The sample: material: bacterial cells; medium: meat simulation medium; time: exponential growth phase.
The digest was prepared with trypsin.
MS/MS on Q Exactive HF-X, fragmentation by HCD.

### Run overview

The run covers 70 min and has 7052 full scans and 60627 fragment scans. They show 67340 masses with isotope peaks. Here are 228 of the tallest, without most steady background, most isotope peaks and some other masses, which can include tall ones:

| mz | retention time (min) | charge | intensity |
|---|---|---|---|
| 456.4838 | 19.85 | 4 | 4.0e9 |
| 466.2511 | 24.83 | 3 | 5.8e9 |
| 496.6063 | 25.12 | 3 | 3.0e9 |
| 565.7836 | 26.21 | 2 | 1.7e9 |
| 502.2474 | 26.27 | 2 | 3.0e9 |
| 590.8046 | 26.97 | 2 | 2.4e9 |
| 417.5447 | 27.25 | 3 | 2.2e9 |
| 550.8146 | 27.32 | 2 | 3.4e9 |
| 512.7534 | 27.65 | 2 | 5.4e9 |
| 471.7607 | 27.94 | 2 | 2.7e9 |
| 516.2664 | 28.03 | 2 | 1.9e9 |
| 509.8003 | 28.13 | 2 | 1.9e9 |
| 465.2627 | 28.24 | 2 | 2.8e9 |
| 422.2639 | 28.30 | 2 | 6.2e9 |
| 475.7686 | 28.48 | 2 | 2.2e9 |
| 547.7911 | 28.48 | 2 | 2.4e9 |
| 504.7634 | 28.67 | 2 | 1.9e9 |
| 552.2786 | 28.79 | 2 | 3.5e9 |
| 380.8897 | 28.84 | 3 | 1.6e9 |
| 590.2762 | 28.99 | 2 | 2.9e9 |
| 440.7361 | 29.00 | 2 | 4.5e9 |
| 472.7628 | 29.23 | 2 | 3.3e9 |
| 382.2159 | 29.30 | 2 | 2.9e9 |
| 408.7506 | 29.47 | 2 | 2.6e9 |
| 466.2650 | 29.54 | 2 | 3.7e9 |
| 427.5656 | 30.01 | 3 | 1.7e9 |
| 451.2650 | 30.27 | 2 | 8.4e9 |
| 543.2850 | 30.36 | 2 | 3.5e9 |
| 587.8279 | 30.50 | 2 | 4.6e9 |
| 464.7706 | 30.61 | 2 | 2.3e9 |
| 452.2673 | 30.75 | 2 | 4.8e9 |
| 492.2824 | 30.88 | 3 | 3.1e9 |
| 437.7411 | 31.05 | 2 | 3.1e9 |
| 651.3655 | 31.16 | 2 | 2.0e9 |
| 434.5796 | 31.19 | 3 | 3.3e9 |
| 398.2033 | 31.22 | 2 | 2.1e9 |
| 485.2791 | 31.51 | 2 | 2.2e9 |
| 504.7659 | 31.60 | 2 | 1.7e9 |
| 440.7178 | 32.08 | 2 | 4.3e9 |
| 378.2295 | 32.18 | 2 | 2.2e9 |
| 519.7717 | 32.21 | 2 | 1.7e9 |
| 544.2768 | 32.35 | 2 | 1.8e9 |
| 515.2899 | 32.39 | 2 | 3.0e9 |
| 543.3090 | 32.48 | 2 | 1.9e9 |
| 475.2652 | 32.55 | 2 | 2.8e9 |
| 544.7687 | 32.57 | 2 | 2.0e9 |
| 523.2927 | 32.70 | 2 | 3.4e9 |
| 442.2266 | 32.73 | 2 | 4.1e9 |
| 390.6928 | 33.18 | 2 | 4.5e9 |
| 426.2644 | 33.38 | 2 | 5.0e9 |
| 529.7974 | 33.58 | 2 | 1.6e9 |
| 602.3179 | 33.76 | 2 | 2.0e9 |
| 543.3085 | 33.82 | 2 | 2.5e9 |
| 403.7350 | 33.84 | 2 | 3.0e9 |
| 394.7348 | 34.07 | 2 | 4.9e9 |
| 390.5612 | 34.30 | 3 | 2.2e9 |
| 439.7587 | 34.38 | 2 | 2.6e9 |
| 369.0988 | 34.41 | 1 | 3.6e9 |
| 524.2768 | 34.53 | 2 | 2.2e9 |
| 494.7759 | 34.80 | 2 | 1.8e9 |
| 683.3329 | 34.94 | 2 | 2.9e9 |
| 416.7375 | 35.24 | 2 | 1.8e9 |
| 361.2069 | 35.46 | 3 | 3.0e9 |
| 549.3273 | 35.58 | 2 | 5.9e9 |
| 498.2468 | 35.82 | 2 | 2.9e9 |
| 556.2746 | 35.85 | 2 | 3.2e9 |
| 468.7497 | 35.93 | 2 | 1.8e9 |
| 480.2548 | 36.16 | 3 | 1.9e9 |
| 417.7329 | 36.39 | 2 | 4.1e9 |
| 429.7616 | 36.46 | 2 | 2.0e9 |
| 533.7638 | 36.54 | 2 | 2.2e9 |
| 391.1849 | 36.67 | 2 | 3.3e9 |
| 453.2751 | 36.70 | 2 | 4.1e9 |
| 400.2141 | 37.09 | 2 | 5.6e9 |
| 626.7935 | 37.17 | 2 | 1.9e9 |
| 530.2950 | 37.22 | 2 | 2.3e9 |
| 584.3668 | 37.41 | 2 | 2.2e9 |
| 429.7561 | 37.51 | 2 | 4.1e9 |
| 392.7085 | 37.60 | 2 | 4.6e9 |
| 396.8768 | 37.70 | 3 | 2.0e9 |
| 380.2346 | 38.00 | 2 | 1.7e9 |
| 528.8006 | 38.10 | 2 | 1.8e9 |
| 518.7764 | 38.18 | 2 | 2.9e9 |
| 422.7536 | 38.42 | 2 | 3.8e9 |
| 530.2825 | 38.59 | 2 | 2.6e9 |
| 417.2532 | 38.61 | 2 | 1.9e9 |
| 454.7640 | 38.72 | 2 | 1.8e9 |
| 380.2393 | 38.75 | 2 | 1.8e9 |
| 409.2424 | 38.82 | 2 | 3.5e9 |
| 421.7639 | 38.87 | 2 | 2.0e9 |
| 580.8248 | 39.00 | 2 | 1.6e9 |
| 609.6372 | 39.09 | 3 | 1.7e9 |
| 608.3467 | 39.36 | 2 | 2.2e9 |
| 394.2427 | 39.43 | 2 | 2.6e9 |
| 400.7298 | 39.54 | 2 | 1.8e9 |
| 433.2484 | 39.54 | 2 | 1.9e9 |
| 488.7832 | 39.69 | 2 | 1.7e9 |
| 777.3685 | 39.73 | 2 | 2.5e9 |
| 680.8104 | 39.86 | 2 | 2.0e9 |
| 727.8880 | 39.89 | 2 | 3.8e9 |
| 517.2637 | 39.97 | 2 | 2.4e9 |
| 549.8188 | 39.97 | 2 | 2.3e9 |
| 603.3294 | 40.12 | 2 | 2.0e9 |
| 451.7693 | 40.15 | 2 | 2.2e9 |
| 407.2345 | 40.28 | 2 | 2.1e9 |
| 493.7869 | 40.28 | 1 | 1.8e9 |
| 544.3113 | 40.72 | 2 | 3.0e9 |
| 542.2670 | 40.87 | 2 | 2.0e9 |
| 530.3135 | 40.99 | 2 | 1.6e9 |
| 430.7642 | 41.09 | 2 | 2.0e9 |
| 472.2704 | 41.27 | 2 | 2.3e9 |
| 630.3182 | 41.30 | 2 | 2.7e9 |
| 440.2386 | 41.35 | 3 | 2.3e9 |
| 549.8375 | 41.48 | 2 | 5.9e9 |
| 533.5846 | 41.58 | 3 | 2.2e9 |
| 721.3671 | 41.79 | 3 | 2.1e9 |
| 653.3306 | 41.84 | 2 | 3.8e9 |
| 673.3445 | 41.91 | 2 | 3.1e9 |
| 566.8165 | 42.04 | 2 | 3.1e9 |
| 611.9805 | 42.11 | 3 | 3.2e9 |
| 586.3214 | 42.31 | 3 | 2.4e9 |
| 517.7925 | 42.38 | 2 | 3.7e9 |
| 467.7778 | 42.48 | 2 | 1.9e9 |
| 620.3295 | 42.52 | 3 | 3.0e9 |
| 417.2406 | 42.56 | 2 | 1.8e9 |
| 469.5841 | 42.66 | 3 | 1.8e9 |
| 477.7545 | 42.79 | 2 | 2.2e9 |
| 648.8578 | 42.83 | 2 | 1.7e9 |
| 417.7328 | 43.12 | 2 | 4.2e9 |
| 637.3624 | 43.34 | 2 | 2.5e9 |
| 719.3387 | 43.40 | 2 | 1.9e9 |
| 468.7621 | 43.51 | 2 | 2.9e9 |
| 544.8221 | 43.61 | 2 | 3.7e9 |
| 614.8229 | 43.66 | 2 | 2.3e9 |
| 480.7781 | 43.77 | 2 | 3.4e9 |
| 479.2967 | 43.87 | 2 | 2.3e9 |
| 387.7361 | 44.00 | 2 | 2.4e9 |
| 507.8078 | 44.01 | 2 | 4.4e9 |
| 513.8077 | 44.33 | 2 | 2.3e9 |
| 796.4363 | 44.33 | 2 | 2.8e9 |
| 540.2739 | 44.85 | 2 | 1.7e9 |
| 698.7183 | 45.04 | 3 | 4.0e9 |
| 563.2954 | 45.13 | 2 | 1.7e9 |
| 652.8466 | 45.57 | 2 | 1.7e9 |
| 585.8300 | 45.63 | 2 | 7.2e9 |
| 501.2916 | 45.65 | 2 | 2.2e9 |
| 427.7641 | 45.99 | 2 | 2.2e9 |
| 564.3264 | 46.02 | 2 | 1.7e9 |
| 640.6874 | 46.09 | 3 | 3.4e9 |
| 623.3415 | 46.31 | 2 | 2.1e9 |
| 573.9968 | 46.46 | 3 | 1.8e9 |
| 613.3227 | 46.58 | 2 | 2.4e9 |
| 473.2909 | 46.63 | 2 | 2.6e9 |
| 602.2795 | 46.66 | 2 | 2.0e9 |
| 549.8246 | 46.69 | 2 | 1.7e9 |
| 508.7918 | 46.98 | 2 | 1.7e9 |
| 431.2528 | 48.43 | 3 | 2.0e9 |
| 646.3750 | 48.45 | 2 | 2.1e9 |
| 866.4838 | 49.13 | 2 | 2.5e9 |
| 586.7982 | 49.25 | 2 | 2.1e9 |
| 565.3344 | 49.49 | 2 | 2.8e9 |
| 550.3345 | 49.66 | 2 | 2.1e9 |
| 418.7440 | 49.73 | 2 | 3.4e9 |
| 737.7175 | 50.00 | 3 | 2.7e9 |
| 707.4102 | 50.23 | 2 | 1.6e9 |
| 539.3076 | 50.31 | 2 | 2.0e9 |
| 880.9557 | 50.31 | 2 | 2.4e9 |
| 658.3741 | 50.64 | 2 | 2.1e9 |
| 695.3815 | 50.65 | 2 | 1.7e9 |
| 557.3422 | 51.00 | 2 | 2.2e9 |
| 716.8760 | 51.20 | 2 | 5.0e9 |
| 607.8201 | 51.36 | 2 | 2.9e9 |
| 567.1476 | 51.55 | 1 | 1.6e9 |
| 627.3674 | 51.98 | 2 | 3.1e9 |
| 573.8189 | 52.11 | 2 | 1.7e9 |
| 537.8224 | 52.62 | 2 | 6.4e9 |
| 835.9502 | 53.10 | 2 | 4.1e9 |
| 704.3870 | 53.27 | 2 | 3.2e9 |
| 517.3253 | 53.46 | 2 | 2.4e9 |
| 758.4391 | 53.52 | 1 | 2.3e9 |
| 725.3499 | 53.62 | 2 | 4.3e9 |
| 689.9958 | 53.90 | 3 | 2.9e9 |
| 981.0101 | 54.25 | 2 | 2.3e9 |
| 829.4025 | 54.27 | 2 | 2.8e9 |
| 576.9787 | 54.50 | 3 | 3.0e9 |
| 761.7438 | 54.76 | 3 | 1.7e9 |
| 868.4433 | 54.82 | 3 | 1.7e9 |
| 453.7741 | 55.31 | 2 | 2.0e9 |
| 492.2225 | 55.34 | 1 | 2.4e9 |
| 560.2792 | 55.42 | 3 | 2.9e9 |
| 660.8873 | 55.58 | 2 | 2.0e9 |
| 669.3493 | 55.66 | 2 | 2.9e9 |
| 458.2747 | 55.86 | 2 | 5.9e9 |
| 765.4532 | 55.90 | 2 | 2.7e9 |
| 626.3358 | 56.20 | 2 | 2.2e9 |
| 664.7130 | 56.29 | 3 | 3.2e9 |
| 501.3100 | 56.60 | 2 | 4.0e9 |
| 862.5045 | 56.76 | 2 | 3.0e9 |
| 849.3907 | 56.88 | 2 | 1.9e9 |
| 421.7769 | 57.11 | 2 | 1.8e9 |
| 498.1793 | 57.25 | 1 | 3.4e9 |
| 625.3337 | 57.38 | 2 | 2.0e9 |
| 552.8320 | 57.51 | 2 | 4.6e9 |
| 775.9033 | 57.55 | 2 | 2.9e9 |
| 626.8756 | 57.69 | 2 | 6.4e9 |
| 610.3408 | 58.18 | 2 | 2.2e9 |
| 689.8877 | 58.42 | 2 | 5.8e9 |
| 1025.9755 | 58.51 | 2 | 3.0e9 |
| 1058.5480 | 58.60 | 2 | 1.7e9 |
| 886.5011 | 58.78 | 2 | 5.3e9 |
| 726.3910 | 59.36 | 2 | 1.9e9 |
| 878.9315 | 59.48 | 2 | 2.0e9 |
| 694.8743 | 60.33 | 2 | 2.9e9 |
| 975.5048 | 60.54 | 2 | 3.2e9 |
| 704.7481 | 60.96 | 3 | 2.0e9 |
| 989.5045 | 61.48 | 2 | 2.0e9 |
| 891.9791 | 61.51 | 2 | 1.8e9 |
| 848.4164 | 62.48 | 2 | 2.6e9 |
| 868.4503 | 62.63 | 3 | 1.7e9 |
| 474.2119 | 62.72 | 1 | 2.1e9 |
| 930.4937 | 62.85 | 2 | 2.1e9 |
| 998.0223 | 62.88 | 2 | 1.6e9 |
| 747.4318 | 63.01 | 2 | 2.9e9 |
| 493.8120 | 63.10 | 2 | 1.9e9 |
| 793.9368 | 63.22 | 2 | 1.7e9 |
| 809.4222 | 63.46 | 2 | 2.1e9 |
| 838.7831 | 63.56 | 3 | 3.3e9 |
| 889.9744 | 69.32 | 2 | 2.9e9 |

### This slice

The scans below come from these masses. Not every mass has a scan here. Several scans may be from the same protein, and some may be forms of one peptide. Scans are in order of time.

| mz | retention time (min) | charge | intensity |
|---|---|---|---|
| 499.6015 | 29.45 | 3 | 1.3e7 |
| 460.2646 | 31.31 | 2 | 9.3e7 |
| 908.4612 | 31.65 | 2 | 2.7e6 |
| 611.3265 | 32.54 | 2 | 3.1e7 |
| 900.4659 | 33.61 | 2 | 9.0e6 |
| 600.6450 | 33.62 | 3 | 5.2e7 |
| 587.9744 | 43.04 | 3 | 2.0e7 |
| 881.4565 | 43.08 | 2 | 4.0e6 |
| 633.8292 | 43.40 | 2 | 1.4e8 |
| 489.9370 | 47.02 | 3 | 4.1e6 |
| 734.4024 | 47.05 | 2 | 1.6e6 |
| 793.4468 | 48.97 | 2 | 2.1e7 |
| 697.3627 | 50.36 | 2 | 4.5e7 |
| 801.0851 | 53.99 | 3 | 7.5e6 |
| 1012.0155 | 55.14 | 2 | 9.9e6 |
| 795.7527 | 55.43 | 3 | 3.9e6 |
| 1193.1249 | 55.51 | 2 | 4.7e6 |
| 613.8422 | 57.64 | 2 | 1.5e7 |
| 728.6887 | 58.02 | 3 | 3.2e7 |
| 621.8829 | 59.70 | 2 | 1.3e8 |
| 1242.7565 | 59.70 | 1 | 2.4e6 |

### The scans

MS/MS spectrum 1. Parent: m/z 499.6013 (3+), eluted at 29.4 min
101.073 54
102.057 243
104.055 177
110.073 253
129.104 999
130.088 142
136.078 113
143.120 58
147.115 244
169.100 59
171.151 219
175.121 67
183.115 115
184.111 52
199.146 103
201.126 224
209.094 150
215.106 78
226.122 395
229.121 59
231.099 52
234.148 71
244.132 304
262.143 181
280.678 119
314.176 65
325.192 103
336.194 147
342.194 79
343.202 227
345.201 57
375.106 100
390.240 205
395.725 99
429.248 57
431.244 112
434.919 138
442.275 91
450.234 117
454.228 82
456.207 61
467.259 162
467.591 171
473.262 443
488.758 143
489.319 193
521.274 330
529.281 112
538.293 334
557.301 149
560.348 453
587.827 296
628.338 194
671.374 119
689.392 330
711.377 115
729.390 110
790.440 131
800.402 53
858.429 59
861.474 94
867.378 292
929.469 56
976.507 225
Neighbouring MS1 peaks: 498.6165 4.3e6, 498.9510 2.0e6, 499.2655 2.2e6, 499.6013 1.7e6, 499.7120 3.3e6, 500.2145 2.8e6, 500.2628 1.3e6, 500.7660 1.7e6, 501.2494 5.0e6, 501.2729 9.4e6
Candidate peptides: not identified

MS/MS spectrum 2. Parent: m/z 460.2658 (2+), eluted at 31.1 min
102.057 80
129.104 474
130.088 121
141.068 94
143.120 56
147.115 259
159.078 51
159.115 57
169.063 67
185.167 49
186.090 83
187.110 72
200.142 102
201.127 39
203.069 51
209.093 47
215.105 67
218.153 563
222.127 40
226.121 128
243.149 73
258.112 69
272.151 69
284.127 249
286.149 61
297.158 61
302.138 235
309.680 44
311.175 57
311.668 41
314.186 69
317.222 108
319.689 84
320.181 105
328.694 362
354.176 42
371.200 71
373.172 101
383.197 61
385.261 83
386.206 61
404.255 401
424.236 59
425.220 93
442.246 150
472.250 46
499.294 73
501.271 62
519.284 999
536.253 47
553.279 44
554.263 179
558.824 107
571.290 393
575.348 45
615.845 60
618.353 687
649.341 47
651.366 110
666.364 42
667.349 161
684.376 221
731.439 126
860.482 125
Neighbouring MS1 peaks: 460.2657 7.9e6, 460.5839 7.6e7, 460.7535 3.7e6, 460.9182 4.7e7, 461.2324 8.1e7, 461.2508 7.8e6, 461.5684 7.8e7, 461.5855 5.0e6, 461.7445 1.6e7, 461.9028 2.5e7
Candidate peptides:
1. TGSVEVISK, 0.65
2. something unlisted, 0.35
Peak assignments: 129.104 is y1-H2O, 147.115 is y1, 130.088 is y1-NH3, 141.068 is b2-H2O, 102.057 is E immonium, 159.078 is b2, 575.348 is y5

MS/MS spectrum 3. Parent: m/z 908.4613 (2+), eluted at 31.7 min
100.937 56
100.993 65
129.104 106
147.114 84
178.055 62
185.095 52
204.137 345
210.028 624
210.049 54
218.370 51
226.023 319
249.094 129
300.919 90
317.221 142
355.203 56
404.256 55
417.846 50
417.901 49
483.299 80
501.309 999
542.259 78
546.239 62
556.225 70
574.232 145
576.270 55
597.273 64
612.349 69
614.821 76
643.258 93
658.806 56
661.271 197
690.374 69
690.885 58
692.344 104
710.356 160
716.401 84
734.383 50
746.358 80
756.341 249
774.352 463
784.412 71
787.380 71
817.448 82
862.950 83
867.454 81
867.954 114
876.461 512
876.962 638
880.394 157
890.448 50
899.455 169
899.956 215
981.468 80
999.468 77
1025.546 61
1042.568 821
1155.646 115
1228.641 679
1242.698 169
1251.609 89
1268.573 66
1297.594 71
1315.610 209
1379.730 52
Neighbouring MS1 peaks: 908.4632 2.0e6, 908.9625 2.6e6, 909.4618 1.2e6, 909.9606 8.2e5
Candidate peptides:
1. M(ox)TTSHSLPQTSQPSIGK, 0.99
Peak assignments: 501.309 is y5, 1042.568 is y10, 876.962 is prec-CH4SO^2 iso1, 876.461 is prec-CH4SO^2, 774.352 is b7, 204.137 is y2, 756.341 is b7-H2O, 899.956 is prec-NH3^2, 1315.610 is b12, 661.271 is b6, 1242.698 is y12, 899.455 is prec-H2O^2, 710.356 is b7-CH4SO, 574.232 is b5, 317.221 is y3, 249.094 is b2, 1155.646 is y11, 129.104 is y1-H2O, 643.258 is b6-H2O, 1251.609 is b12-CH4SO, 147.114 is y1, 716.401 is y7, 817.448 is y8, 981.468 is b9-H2O, 746.358 is a7, 483.299 is y5-H2O, 542.259 is int(PQTSQ), 999.468 is b9, 784.412 is y15^2, 1297.594 is b12-H2O, 556.225 is b5-H2O, 690.374 is y13^2, 612.349 is y6-NH3, 546.239 is a5, 1025.546 is y10-NH3, 355.203 is int(PSIG), 404.256 is y4, 185.095 is b2-CH4SO, 1379.730 is y13

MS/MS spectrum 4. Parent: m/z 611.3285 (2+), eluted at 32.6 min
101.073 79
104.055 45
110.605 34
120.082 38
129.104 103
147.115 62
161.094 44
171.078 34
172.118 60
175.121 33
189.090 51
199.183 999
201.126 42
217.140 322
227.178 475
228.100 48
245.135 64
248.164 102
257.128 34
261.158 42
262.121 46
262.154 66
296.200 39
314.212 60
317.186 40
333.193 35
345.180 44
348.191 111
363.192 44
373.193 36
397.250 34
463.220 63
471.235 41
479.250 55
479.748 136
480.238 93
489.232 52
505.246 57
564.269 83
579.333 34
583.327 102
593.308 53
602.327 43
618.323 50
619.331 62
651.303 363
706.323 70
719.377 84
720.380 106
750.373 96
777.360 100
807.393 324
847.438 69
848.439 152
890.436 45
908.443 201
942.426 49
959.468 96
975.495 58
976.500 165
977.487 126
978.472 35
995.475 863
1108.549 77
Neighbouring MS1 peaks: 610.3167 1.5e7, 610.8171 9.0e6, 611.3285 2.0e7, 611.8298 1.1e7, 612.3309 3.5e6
Candidate peptides:
1. LLSTGVSTDSNK, 0.99
Peak assignments: 199.183 is a2, 995.475 is y10, 227.178 is b2, 651.303 is y6, 807.393 is y8, 908.443 is y9, 348.191 is y3, 129.104 is y1-H2O, 750.373 is y7, 564.269 is y5, 463.220 is y4, 147.115 is y1, 314.212 is b3, 489.232 is y10-H2O^2, 189.090 is int(ST), 890.436 is y9-H2O, 345.180 is int(STGV), 161.094 is int(ST-CO), 602.327 is prec-H2O^2, 201.126 is int(LS), 261.158 is y2, 296.200 is b3-H2O, 171.078 is int(ST-H2O), 397.250 is b4-H2O

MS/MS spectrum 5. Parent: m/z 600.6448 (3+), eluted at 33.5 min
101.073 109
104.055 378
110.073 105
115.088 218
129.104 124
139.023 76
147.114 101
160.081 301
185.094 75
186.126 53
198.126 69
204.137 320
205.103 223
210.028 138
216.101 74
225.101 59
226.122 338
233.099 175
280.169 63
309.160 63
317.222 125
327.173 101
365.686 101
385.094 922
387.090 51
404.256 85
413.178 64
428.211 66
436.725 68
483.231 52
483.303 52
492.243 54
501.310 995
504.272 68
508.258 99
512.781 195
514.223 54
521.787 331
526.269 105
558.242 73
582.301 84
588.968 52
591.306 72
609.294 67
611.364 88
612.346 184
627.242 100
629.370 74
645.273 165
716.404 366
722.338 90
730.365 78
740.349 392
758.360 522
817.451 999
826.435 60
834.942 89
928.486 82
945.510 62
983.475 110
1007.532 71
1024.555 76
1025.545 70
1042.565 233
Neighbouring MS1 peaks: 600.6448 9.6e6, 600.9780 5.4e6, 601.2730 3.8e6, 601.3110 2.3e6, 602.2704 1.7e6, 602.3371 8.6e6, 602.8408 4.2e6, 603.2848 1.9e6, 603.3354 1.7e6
Relative to scan 3, this peptide measures about 16.00 Da lighter. Shared peaks include that scan's y1, y2, y3, y4, y5, y7, y8 and y10. Shifted by that mass: that scan's b2 to 233.099, b5 to 558.242, b6 to 645.273, b7 to 758.360, b9 to 983.475.
Candidate peptides:
1. MTTSHSLPQTSQPSIGK, 0.99
Peak assignments: 817.451 is y8, 501.310 is y5, 758.360 is b7, 740.349 is b7-H2O, 104.055 is M immonium, 716.404 is y7, 226.122 is int(PQ), 521.787 is y10^2, 204.137 is y2, 1042.565 is y10, 205.103 is a2, 512.781 is y10-H2O^2, 612.346 is y6-NH3, 233.099 is b2, 645.273 is b6, 317.222 is y3, 129.104 is y1-H2O, 983.475 is b9, 101.073 is Q immonium, 110.073 is H immonium, 147.114 is y1, 327.173 is int(PQT), 834.942 is y16^2, 611.364 is y6-H2O, 404.256 is y4, 928.486 is y9-NH3, 730.365 is a7, 1024.555 is y10-H2O, 185.094 is int(PS), 216.101 is int(SQ), 629.370 is y6, 558.242 is b5, 1025.545 is y10-NH3, 198.126 is int(PQ-CO), 428.211 is b8^2, 309.160 is int(PQT-H2O), 945.510 is y9, 826.435 is y16-NH3^2, 225.101 is int(SH), 492.243 is b9^2, 186.126 is y2-H2O, 483.231 is b9-H2O^2, 483.303 is y5-H2O

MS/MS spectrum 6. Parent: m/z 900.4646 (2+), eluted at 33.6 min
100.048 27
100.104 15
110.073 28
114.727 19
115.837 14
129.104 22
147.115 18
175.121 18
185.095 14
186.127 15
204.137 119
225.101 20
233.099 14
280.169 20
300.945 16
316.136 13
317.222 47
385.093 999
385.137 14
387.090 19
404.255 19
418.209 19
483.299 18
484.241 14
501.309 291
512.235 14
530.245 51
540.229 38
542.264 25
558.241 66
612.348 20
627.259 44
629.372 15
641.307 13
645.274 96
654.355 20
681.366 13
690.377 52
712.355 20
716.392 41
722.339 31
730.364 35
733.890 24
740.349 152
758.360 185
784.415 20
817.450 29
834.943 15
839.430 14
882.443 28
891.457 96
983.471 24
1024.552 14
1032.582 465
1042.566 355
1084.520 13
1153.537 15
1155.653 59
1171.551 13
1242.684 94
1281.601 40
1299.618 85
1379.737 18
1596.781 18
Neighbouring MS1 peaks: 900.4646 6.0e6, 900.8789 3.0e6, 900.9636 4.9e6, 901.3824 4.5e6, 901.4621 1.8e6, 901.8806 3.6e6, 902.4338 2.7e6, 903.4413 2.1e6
Same neutral mass as scan 5, in a different charge state and at about the same time. Shared peaks include scan 5's y2, y3, y4, y5, y6, y8, y10 and y16^2.
Candidate peptides:
1. MTTSHSLPQTSQPSIGK, 0.99
Peak assignments: 1042.566 is y10, 501.309 is y5, 758.360 is b7, 740.349 is b7-H2O, 204.137 is y2, 645.274 is b6, 891.457 is prec-H2O^2, 1242.684 is y12, 1299.618 is b12, 558.241 is b5, 1155.653 is y11, 690.377 is y13^2, 530.245 is a5, 317.222 is y3, 627.259 is b6-H2O, 1281.601 is b12-H2O, 540.229 is b5-H2O, 730.364 is a7, 817.450 is y8, 110.073 is H immonium, 542.264 is int(PQTSQ), 983.471 is b9, 733.890 is y14^2, 129.104 is y1-H2O, 784.415 is y15^2, 225.101 is int(SH), 612.348 is y6-NH3, 404.255 is y4, 1596.781 is b15, 147.115 is y1, 1379.737 is y13, 483.299 is y5-H2O, 629.372 is y6, 834.943 is y16^2, 1153.537 is b11-H2O, 186.127 is y2-H2O, 1024.552 is y10-H2O, 185.095 is int(PS), 233.099 is b2, 1084.520 is b10, 316.136 is b3-H2O, 641.307 is b12-H2O^2, 681.366 is y13-H2O^2, 1171.551 is b11

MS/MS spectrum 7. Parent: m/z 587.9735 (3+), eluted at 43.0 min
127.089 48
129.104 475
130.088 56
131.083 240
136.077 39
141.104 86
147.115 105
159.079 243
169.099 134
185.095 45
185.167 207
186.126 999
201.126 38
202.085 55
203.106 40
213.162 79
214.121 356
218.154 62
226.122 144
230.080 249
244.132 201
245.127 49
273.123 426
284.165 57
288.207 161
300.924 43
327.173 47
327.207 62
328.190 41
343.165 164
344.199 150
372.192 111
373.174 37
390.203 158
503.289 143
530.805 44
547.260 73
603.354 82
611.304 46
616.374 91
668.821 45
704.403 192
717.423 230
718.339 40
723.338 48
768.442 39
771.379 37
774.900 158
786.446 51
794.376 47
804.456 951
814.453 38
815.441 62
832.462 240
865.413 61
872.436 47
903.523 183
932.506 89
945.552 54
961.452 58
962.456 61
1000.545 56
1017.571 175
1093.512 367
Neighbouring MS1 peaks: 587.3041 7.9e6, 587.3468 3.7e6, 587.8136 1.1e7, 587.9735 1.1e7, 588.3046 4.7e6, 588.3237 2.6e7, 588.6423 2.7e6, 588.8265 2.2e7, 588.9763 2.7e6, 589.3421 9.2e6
Candidate peptides:
1. NVLVDKPMAANFDEAK, 0.99
Peak assignments: 186.126 is a2, 129.104 is y1-H2O, 1093.512 is y10, 214.121 is b2, 774.900 is y14^2, 147.115 is y1, 547.260 is y10^2, 327.207 is b3, 218.154 is y2, 865.413 is y8, 130.088 is y1-NH3, 723.338 is y6, 794.376 is y7, 611.304 is y11^2, 668.821 is y12^2, 328.190 is int(LVD), 201.126 is y2-NH3
Another precursor seems to contribute: SANVSTLLNEK, charge 2, m/z 588.33; its peaks: 159.079 is b2, 273.123 is b3, 372.192 is b4, 390.203 is y3, 503.289 is y4, 616.374 is y5, 717.423 is y6, 786.446 is b8, 804.456 is y7, 903.523 is y8, 1017.571 is y9

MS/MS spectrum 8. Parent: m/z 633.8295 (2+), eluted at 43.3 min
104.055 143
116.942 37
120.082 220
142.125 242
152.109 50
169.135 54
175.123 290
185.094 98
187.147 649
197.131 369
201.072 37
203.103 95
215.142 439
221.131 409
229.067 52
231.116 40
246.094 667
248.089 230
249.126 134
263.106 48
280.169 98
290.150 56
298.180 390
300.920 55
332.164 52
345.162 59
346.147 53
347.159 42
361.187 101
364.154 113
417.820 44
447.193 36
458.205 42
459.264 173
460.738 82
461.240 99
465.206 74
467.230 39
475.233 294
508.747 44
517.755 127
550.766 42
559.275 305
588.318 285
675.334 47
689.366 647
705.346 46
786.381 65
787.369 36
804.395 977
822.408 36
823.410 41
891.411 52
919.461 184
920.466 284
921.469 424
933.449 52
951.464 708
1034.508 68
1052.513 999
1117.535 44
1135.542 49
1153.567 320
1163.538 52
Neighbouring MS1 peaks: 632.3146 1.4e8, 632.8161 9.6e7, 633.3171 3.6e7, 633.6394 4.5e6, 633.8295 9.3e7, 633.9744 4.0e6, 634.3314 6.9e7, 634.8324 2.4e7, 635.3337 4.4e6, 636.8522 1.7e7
Candidate peptides:
1. ITTFDTLNADR, 0.99
Peak assignments: 1052.513 is y9, 804.395 is y7, 951.464 is y8, 187.147 is a2, 689.366 is y6, 215.142 is b2, 221.131 is int(TF-CO), 298.180 is b3-H2O, 197.131 is b2-H2O, 1153.567 is y10, 475.233 is y4, 175.123 is y1, 588.318 is y5, 120.082 is F immonium, 249.126 is int(TF), 517.755 is y9-H2O^2, 364.154 is int(TFD), 361.187 is y3, 185.094 is int(TT-H2O), 203.103 is int(TT), 465.206 is int(TTFD), 1034.508 is y9-H2O, 786.381 is y7-H2O, 290.150 is y2, 346.147 is int(TFD-H2O), 933.449 is y8-H2O, 263.106 is int(FD), 458.205 is y4-NH3, 231.116 is int(TF-H2O), 467.230 is y8-H2O^2, 787.369 is y7-NH3
Another precursor seems to contribute: MNVPFSEPASGK, charge 2, m/z 632.31; its peaks: 246.094 is b2, 345.162 is b3, 459.264 is y5, 822.408 is y8, 919.461 is y9

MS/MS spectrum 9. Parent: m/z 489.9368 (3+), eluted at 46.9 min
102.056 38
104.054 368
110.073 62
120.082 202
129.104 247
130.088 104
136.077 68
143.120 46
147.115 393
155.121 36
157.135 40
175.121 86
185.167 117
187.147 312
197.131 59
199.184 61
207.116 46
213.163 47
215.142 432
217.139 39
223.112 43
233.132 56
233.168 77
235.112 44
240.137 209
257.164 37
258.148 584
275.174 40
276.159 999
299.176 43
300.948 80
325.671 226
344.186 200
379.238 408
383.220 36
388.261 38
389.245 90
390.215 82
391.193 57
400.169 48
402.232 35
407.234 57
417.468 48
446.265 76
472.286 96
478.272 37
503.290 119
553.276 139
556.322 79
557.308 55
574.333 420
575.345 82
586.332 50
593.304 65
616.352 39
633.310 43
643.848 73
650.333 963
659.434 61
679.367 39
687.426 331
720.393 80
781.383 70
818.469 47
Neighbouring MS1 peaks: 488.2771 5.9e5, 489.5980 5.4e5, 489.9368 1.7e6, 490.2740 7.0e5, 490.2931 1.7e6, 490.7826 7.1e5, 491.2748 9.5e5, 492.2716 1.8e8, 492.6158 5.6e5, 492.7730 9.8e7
Candidate peptides:
1. KQGLFIMPYQSR, 0.99
Peak assignments: 650.333 is y5, 104.054 is M immonium, 687.426 is b6, 325.671 is y5^2, 240.137 is b2-NH3, 120.082 is F immonium, 553.276 is y4, 175.121 is y1, 390.215 is y3, 136.077 is Y immonium, 659.434 is a6, 391.193 is y6^2, 818.469 is b7, 633.310 is y5-NH3, 299.176 is int(QGL), 257.164 is b2

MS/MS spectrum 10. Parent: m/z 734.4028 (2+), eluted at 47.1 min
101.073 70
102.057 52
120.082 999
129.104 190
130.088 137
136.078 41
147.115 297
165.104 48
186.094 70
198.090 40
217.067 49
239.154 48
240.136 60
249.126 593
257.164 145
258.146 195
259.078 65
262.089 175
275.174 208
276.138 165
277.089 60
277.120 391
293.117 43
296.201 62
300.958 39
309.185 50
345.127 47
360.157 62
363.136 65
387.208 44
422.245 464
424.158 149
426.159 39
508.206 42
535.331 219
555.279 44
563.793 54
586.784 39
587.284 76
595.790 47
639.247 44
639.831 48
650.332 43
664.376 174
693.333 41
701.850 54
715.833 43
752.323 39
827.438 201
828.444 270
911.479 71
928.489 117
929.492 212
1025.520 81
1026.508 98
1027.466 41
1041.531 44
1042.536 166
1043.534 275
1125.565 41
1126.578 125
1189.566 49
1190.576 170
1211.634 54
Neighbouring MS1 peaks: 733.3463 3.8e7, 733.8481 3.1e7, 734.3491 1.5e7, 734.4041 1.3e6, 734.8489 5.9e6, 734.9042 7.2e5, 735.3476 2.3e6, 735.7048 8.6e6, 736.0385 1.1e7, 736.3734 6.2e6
Candidate peptides:
1. KQGLFIMPYQSR, 0.90
Peak assignments: 120.082 is F immonium, 257.164 is b2, 240.136 is b2-NH3, 1211.634 is y10, 239.154 is b2-H2O, 1041.531 is y8, 650.332 is y5, 136.078 is Y immonium

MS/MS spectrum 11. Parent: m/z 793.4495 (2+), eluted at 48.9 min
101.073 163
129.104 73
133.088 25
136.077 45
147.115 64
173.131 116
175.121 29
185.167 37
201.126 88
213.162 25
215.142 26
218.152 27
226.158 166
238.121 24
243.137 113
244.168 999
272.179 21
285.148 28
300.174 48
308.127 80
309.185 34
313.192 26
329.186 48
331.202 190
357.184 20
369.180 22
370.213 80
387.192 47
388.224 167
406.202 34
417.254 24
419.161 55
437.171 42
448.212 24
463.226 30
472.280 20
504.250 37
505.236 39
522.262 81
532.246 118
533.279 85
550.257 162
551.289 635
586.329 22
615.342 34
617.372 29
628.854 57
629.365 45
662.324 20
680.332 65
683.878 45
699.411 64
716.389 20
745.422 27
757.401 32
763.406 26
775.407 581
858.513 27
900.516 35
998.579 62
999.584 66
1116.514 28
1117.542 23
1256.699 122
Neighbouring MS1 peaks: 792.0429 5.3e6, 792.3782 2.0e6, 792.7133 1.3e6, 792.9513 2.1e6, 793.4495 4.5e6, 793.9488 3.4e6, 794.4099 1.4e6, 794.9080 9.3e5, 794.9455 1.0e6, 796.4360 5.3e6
Candidate peptides:
1. IVTDSAVALTPEEIK, 0.85
2. something unlisted, 0.15
Peak assignments: 129.104 is y1-H2O, 999.584 is y9, 147.115 is y1, 185.167 is a2, 900.516 is y8, 615.342 is y5, 213.162 is b2, 716.389 is y6

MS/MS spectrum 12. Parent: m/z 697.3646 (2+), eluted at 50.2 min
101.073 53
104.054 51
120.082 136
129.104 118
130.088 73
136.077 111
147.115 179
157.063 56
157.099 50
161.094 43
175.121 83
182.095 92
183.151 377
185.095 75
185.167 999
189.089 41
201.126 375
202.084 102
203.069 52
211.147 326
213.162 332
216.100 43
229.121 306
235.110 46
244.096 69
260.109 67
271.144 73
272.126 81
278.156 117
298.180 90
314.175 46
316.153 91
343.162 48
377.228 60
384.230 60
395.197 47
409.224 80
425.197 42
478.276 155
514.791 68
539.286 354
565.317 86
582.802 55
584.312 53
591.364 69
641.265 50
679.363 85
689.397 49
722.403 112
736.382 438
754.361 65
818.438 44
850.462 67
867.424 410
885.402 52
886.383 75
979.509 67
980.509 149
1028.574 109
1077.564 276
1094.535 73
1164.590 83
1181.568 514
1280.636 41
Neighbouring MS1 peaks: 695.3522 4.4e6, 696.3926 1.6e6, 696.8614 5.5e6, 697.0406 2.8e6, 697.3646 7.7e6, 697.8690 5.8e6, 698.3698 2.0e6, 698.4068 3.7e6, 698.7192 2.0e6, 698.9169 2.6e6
Candidate peptides:
1. LVSDEQMLTVMK, 0.99
Peak assignments: 185.167 is a2, 1181.568 is y10, 213.162 is b2, 147.115 is y1, 478.276 is y4, 129.104 is y1-H2O, 278.156 is y2, 722.403 is y6, 1094.535 is y9, 130.088 is y1-NH3, 591.364 is y5, 850.462 is y7, 979.509 is y8, 377.228 is y3, 101.073 is Q immonium, 104.054 is M immonium, 1280.636 is y11

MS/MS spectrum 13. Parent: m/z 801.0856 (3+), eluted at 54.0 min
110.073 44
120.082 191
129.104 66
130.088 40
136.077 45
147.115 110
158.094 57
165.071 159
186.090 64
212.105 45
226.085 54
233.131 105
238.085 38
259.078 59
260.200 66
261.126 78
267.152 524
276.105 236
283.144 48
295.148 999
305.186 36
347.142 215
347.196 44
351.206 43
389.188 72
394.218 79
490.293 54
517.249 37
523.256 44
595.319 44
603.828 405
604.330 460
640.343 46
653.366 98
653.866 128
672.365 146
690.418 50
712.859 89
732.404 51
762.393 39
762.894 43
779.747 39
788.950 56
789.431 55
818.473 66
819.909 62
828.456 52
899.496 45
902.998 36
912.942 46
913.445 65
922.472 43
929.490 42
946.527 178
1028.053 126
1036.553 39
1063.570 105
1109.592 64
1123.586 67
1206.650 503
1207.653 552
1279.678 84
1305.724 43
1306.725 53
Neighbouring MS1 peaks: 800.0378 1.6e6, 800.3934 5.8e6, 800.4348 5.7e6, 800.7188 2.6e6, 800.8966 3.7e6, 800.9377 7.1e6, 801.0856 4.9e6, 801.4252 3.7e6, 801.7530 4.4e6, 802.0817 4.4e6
Candidate peptides:
1. M(ox)QAYSDILAIGVSHAGVPEVAEK, 0.99
Peak assignments: 276.105 is b2, 347.142 is b3, 946.527 is y19^2, 672.365 is y6, 1028.053 is y20^2, 147.115 is y1, 1063.570 is y21^2, 1279.678 is y13, 1123.586 is y11, 129.104 is y1-H2O, 259.078 is b2-NH3, 788.950 is y16^2, 828.456 is y8, 732.404 is y15^2, 283.144 is b3-CH4SO, 640.343 is y13^2, 136.077 is Y immonium, 212.105 is b2-CH4SO, 899.496 is y9, 347.196 is y3, 110.073 is H immonium, 130.088 is y1-NH3, 1036.553 is y10, 779.747 is prec-CH4SO^3, 902.998 is y18^2
Another precursor seems to contribute: FFVPYQQTVTELK, charge 2, m/z 800.44; its peaks: 260.200 is y2, 295.148 is b2, 394.218 is b3, 490.293 is y4, 818.473 is y7, 1109.592 is y9, 1206.650 is y10, 1305.724 is y11

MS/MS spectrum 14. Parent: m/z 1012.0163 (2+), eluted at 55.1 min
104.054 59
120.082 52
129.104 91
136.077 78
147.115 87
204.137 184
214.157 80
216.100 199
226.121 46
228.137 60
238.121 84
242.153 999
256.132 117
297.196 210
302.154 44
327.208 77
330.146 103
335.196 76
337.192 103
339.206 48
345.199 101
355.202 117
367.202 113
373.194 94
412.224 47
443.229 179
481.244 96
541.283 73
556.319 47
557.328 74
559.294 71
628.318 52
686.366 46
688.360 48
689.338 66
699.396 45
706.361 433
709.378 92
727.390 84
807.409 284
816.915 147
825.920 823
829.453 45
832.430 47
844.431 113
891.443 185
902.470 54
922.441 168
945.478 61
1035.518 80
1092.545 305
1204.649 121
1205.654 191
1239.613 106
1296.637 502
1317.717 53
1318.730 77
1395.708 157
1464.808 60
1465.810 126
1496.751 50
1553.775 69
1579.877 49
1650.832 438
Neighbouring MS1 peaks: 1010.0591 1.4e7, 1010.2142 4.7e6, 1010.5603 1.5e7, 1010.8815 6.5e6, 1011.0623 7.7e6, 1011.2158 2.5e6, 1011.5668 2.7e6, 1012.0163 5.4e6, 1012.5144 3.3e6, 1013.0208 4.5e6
Candidate peptides:
1. AGIMPGTVGFGLDTPQNYGK, 0.99
Peak assignments: 242.153 is b3, 825.920 is y16^2, 1296.637 is y12, 1650.832 is y16, 706.361 is y6, 1092.545 is y10, 807.409 is y7, 891.443 is y17^2, 204.137 is y2, 922.441 is y8, 1395.708 is y13, 816.915 is y16-H2O^2, 355.202 is int(PGTV), 256.132 is int(PGT), 367.202 is y3, 1239.613 is y11, 345.199 is a4, 481.244 is y4, 373.194 is b4, 709.378 is b8-H2O, 129.104 is y1-H2O, 147.115 is y1, 238.121 is int(PGT-H2O), 727.390 is b8, 1035.518 is y9, 214.157 is a3, 136.077 is Y immonium, 559.294 is int(PGTVGF), 1553.775 is y15, 689.338 is y6-NH3, 104.054 is M immonium, 120.082 is F immonium, 628.318 is b7, 1496.751 is y14, 412.224 is int(PGTVG), 226.121 is int(PQ), 699.396 is a8, 302.154 is int(GIM)

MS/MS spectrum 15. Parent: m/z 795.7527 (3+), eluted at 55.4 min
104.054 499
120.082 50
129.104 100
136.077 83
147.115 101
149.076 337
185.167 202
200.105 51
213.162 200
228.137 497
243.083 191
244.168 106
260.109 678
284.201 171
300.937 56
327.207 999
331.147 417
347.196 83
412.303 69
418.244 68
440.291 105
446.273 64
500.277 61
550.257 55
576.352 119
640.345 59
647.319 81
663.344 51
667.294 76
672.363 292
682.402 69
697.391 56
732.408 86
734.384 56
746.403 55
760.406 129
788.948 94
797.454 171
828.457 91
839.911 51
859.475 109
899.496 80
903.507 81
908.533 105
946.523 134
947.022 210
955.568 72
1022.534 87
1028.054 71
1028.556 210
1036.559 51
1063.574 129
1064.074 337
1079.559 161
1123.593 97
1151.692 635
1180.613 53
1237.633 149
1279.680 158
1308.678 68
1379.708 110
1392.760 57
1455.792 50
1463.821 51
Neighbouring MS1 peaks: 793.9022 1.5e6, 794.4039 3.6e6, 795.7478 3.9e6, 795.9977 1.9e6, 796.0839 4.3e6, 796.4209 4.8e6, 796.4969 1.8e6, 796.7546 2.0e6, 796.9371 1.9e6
Compared with scan 13, this peptide measures about 16.00 Da lighter. The peaks in common include that scan's y11, y13, y13^2, y15^2, y16^2, y19^2, y20^2 and y21^2. Shifted by that mass: scan 13's b2 to 260.109, b3 to 331.147.
Candidate peptides:
1. MQAYSDILAIGVSHAGVPEVAEK, 0.99
Peak assignments: 260.109 is b2, 104.054 is M immonium, 228.137 is int(AGV), 331.147 is b3, 672.363 is y6, 947.022 is y19^2 iso1, 243.083 is b2-NH3, 1279.680 is y13, 946.523 is y19^2, 1063.574 is y21^2, 147.115 is y1, 129.104 is y1-H2O, 1123.593 is y11, 788.948 is y16^2, 828.457 is y8, 732.408 is y15^2, 136.077 is Y immonium, 347.196 is y3, 899.496 is y9, 1028.054 is y20^2, 640.345 is y13^2, 1392.760 is y14, 1036.559 is y10
Another precursor seems to contribute: IVAAGTGYVLNDGSVR, charge 2, m/z 796.44; its peaks: 213.162 is b2, 284.201 is b3, 418.244 is y4, 647.319 is y6, 760.406 is y7, 859.475 is y8, 1022.534 is y9, 1079.559 is y10, 1180.613 is y11, 1237.633 is y12, 1308.678 is y13, 1379.708 is y14

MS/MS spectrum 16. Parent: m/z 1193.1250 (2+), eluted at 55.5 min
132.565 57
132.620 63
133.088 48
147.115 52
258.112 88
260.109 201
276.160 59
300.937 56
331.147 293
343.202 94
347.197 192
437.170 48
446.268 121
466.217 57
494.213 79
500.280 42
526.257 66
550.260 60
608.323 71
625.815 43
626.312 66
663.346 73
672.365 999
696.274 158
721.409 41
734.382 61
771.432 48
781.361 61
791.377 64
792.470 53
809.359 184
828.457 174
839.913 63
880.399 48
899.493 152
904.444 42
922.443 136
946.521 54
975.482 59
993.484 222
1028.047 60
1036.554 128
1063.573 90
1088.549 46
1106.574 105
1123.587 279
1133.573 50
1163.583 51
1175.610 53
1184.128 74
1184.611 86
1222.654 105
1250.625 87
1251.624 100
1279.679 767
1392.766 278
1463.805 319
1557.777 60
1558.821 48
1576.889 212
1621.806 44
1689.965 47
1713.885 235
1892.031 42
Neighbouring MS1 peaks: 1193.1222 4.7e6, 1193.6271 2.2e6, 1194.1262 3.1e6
The same neutral mass as scan 15, in a different charge state and at about the same time. The peaks in common include scan 15's y9, y10, y11, y13, y14, y19^2, y20^2 and y21^2.
Candidate peptides:
1. MQAYSDILAIGVSHAGVPEVAEK, 0.99
Peak assignments: 672.365 is y6, 1279.679 is y13, 1463.805 is y15, 331.147 is b3, 1123.587 is y11, 1392.766 is y14, 1713.885 is b17, 993.484 is b9, 1576.889 is y16, 260.109 is b2, 347.197 is y3, 809.359 is b7, 828.457 is y8, 696.274 is b6, 899.493 is y9, 922.443 is b8, 1036.554 is y10, 446.268 is y4, 1222.654 is y12, 1106.574 is b10, 1063.573 is y21^2, 1184.611 is prec-NH3^2, 494.213 is b4, 1184.128 is prec-H2O^2, 526.257 is int(PEVAE), 781.361 is a7, 1557.777 is b15, 1028.047 is y20^2, 276.160 is y2, 975.482 is b9-H2O, 466.217 is a4, 946.521 is y19^2, 147.115 is y1, 1163.583 is b11, 771.432 is y7, 437.170 is int(AYSD), 1689.965 is y17, 1088.549 is b10-H2O, 1892.031 is y19

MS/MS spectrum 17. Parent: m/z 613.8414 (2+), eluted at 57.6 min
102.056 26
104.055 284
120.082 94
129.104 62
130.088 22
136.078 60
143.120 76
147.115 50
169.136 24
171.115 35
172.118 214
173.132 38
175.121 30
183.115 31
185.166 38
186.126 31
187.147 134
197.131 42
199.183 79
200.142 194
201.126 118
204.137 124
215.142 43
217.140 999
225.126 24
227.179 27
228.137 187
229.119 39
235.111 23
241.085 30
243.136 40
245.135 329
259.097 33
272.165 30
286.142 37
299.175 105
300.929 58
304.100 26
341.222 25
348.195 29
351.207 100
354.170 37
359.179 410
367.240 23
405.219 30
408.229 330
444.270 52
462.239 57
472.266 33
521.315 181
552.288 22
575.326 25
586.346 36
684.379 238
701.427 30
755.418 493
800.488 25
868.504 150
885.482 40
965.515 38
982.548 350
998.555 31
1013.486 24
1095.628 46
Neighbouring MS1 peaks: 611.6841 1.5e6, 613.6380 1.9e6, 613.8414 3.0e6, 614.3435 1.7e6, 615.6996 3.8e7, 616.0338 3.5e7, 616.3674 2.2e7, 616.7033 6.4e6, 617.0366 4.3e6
Candidate peptides:
1. MLNIAYIGFGK, 0.99
Peak assignments: 217.140 is a2, 755.418 is y7, 359.179 is b3, 982.548 is y9, 408.229 is y4, 245.135 is b2, 104.055 is M immonium, 684.379 is y6, 200.142 is int(LN-CO), 228.137 is int(LN), 521.315 is y5, 868.504 is y8, 204.137 is y2, 299.175 is int(NIA), 351.207 is y3, 120.082 is F immonium, 143.120 is int(IG-CO), 129.104 is y1-H2O, 136.078 is Y immonium, 462.239 is int(NIAY), 444.270 is a4, 147.115 is y1, 1095.628 is y10, 965.515 is y9-NH3, 171.115 is int(IG), 472.266 is b4, 186.126 is y2-H2O, 405.219 is int(AYIG), 348.195 is int(IAY), 341.222 is int(LNI), 235.111 is int(AY), 130.088 is y1-NH3

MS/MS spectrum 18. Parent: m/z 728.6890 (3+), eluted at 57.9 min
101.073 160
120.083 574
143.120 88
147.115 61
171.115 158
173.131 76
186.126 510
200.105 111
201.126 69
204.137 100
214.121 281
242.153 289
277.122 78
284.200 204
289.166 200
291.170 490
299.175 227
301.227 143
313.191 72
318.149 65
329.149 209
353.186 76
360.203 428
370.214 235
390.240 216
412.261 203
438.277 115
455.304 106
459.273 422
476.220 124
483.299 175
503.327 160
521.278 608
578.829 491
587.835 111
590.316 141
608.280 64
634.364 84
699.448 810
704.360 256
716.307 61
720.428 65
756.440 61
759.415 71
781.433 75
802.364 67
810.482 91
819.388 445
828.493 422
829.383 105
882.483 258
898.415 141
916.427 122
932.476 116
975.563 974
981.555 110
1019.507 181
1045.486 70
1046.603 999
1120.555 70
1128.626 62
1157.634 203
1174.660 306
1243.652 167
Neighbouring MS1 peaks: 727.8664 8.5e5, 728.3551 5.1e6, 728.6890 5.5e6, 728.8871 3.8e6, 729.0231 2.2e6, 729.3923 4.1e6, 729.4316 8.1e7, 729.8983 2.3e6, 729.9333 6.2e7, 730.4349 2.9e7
Candidate peptides:
1. ENSHTFLSFTSLDNMVAGGR as its M+1 isotope, 0.99
Peak assignments: 120.083 is F immonium, 819.388 is y8, 360.203 is y4, 459.273 is y5, 704.360 is y7, 289.166 is y3, 1019.507 is y10, 590.316 is y6, 898.415 is b8-H2O, 916.427 is b8, 932.476 is y9, 1120.555 is y11, 1045.486 is b9-H2O, 802.364 is y8-NH3, 716.307 is b6

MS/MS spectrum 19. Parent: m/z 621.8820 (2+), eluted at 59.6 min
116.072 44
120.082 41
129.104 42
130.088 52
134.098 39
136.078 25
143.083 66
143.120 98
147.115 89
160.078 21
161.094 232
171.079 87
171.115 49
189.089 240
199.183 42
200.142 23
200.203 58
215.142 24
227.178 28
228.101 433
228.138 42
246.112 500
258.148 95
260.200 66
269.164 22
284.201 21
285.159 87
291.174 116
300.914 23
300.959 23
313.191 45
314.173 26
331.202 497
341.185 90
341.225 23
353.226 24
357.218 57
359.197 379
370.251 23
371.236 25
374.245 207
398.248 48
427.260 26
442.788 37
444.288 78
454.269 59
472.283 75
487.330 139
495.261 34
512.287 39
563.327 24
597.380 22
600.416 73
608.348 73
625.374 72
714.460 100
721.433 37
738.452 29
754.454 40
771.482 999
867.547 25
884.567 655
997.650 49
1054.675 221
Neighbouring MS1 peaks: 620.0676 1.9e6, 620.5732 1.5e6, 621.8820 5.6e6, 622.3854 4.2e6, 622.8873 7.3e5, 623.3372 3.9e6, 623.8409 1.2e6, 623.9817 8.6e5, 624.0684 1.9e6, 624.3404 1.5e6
Candidate peptides:
1. TSGLIGNLLNIK, 0.99
Peak assignments: 771.482 is y7, 884.567 is y8, 246.112 is b3, 331.202 is a4, 228.101 is b3-H2O, 359.197 is b4, 189.089 is b2, 161.094 is a2, 1054.675 is y10, 374.245 is y3, 487.330 is y4, 714.460 is y6, 143.120 is int(GL-CO), 258.148 is int(SGL), 341.185 is b4-H2O, 147.115 is y1, 285.159 is int(IGN), 171.079 is b2-H2O, 444.288 is a5, 472.283 is b5, 600.416 is y5, 260.200 is y2, 454.269 is b5-H2O, 357.218 is y3-NH3, 130.088 is y1-NH3, 171.115 is int(GL), 997.650 is y9, 129.104 is y1-H2O, 199.183 is int(LI-CO), 228.138 is int(NL), 754.454 is y7-NH3, 442.788 is y8^2, 227.178 is int(LI), 371.236 is int(SGLI), 867.547 is y8-NH3, 341.225 is int(NLL), 200.142 is int(NL-CO), 284.201 is int(GLI)

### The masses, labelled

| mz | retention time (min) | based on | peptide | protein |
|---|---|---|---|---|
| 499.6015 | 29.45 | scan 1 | no label | - |
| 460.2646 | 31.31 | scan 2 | TGSVEVISK (uncertain) | DegV family protein (A0AB35G0E2), if the peptide is right |
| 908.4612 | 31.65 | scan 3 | M(ox)TTSHSLPQTSQPSIGK | DegV family protein (A0AB35G0E2) |
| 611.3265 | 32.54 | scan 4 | LLSTGVSTDSNK | Gfo/Idh/MocA family oxidoreductase (A0ABS7V3W6) |
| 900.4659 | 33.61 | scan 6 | MTTSHSLPQTSQPSIGK | DegV family protein (A0AB35G0E2) |
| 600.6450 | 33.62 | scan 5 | MTTSHSLPQTSQPSIGK | DegV family protein (A0AB35G0E2) |
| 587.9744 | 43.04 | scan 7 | NVLVDKPMAANFDEAK | Gfo/Idh/MocA family oxidoreductase (A0ABS7V3W6) |
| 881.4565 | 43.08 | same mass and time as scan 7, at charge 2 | NVLVDKPMAANFDEAK | Gfo/Idh/MocA family oxidoreductase (A0ABS7V3W6) |
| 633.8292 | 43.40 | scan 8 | ITTFDTLNADR | DegV family protein (A0AB35G0E2) |
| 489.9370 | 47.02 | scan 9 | KQGLFIMPYQSR | Gfo/Idh/MocA family oxidoreductase (A0ABS7V3W6) |
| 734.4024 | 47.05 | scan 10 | KQGLFIMPYQSR | Gfo/Idh/MocA family oxidoreductase (A0ABS7V3W6) |
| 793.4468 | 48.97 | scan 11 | IVTDSAVALTPEEIK | DegV family protein (A0AB35G0E2) |
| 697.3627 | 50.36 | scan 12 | LVSDEQMLTVMK | Gfo/Idh/MocA family oxidoreductase (A0ABS7V3W6) |
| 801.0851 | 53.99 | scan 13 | M(ox)QAYSDILAIGVSHAGVPEVAEK | DegV family protein (A0AB35G0E2) |
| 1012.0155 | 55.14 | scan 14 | AGIMPGTVGFGLDTPQNYGK | Gfo/Idh/MocA family oxidoreductase (A0ABS7V3W6) |
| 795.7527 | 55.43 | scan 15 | MQAYSDILAIGVSHAGVPEVAEK | DegV family protein (A0AB35G0E2) |
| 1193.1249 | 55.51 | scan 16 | MQAYSDILAIGVSHAGVPEVAEK | DegV family protein (A0AB35G0E2) |
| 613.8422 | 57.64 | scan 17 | MLNIAYIGFGK | Gfo/Idh/MocA family oxidoreductase (A0ABS7V3W6) |
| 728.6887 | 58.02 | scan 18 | ENSHTFLSFTSLDNMVAGGR as its M+1 isotope | DegV family protein (A0AB35G0E2) |
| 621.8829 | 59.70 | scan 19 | TSGLIGNLLNIK | DegV family protein (A0AB35G0E2) |
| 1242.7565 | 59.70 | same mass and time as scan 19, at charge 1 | TSGLIGNLLNIK | DegV family protein (A0AB35G0E2) |

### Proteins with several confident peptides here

- Scans 3, 5, 6, 8, 11, 13, 15, 16, 18 and 19: 6 peptides of DegV family protein (KII88_07730, A0AB35G0E2). These scans cover residues 6-20, 53-69, 113-123, 154-173, 177-188 and 222-244 of its 283 residues. Scan 2 may belong here too.
- Scans 4, 7, 9, 10, 12, 14 and 17: 6 peptides of Gfo/Idh/MocA family oxidoreductase (KIJ07_06595, A0ABS7V3W6). These scans cover residues 1-11, 93-108, 116-127, 263-282 and 322-345 of its 349 residues.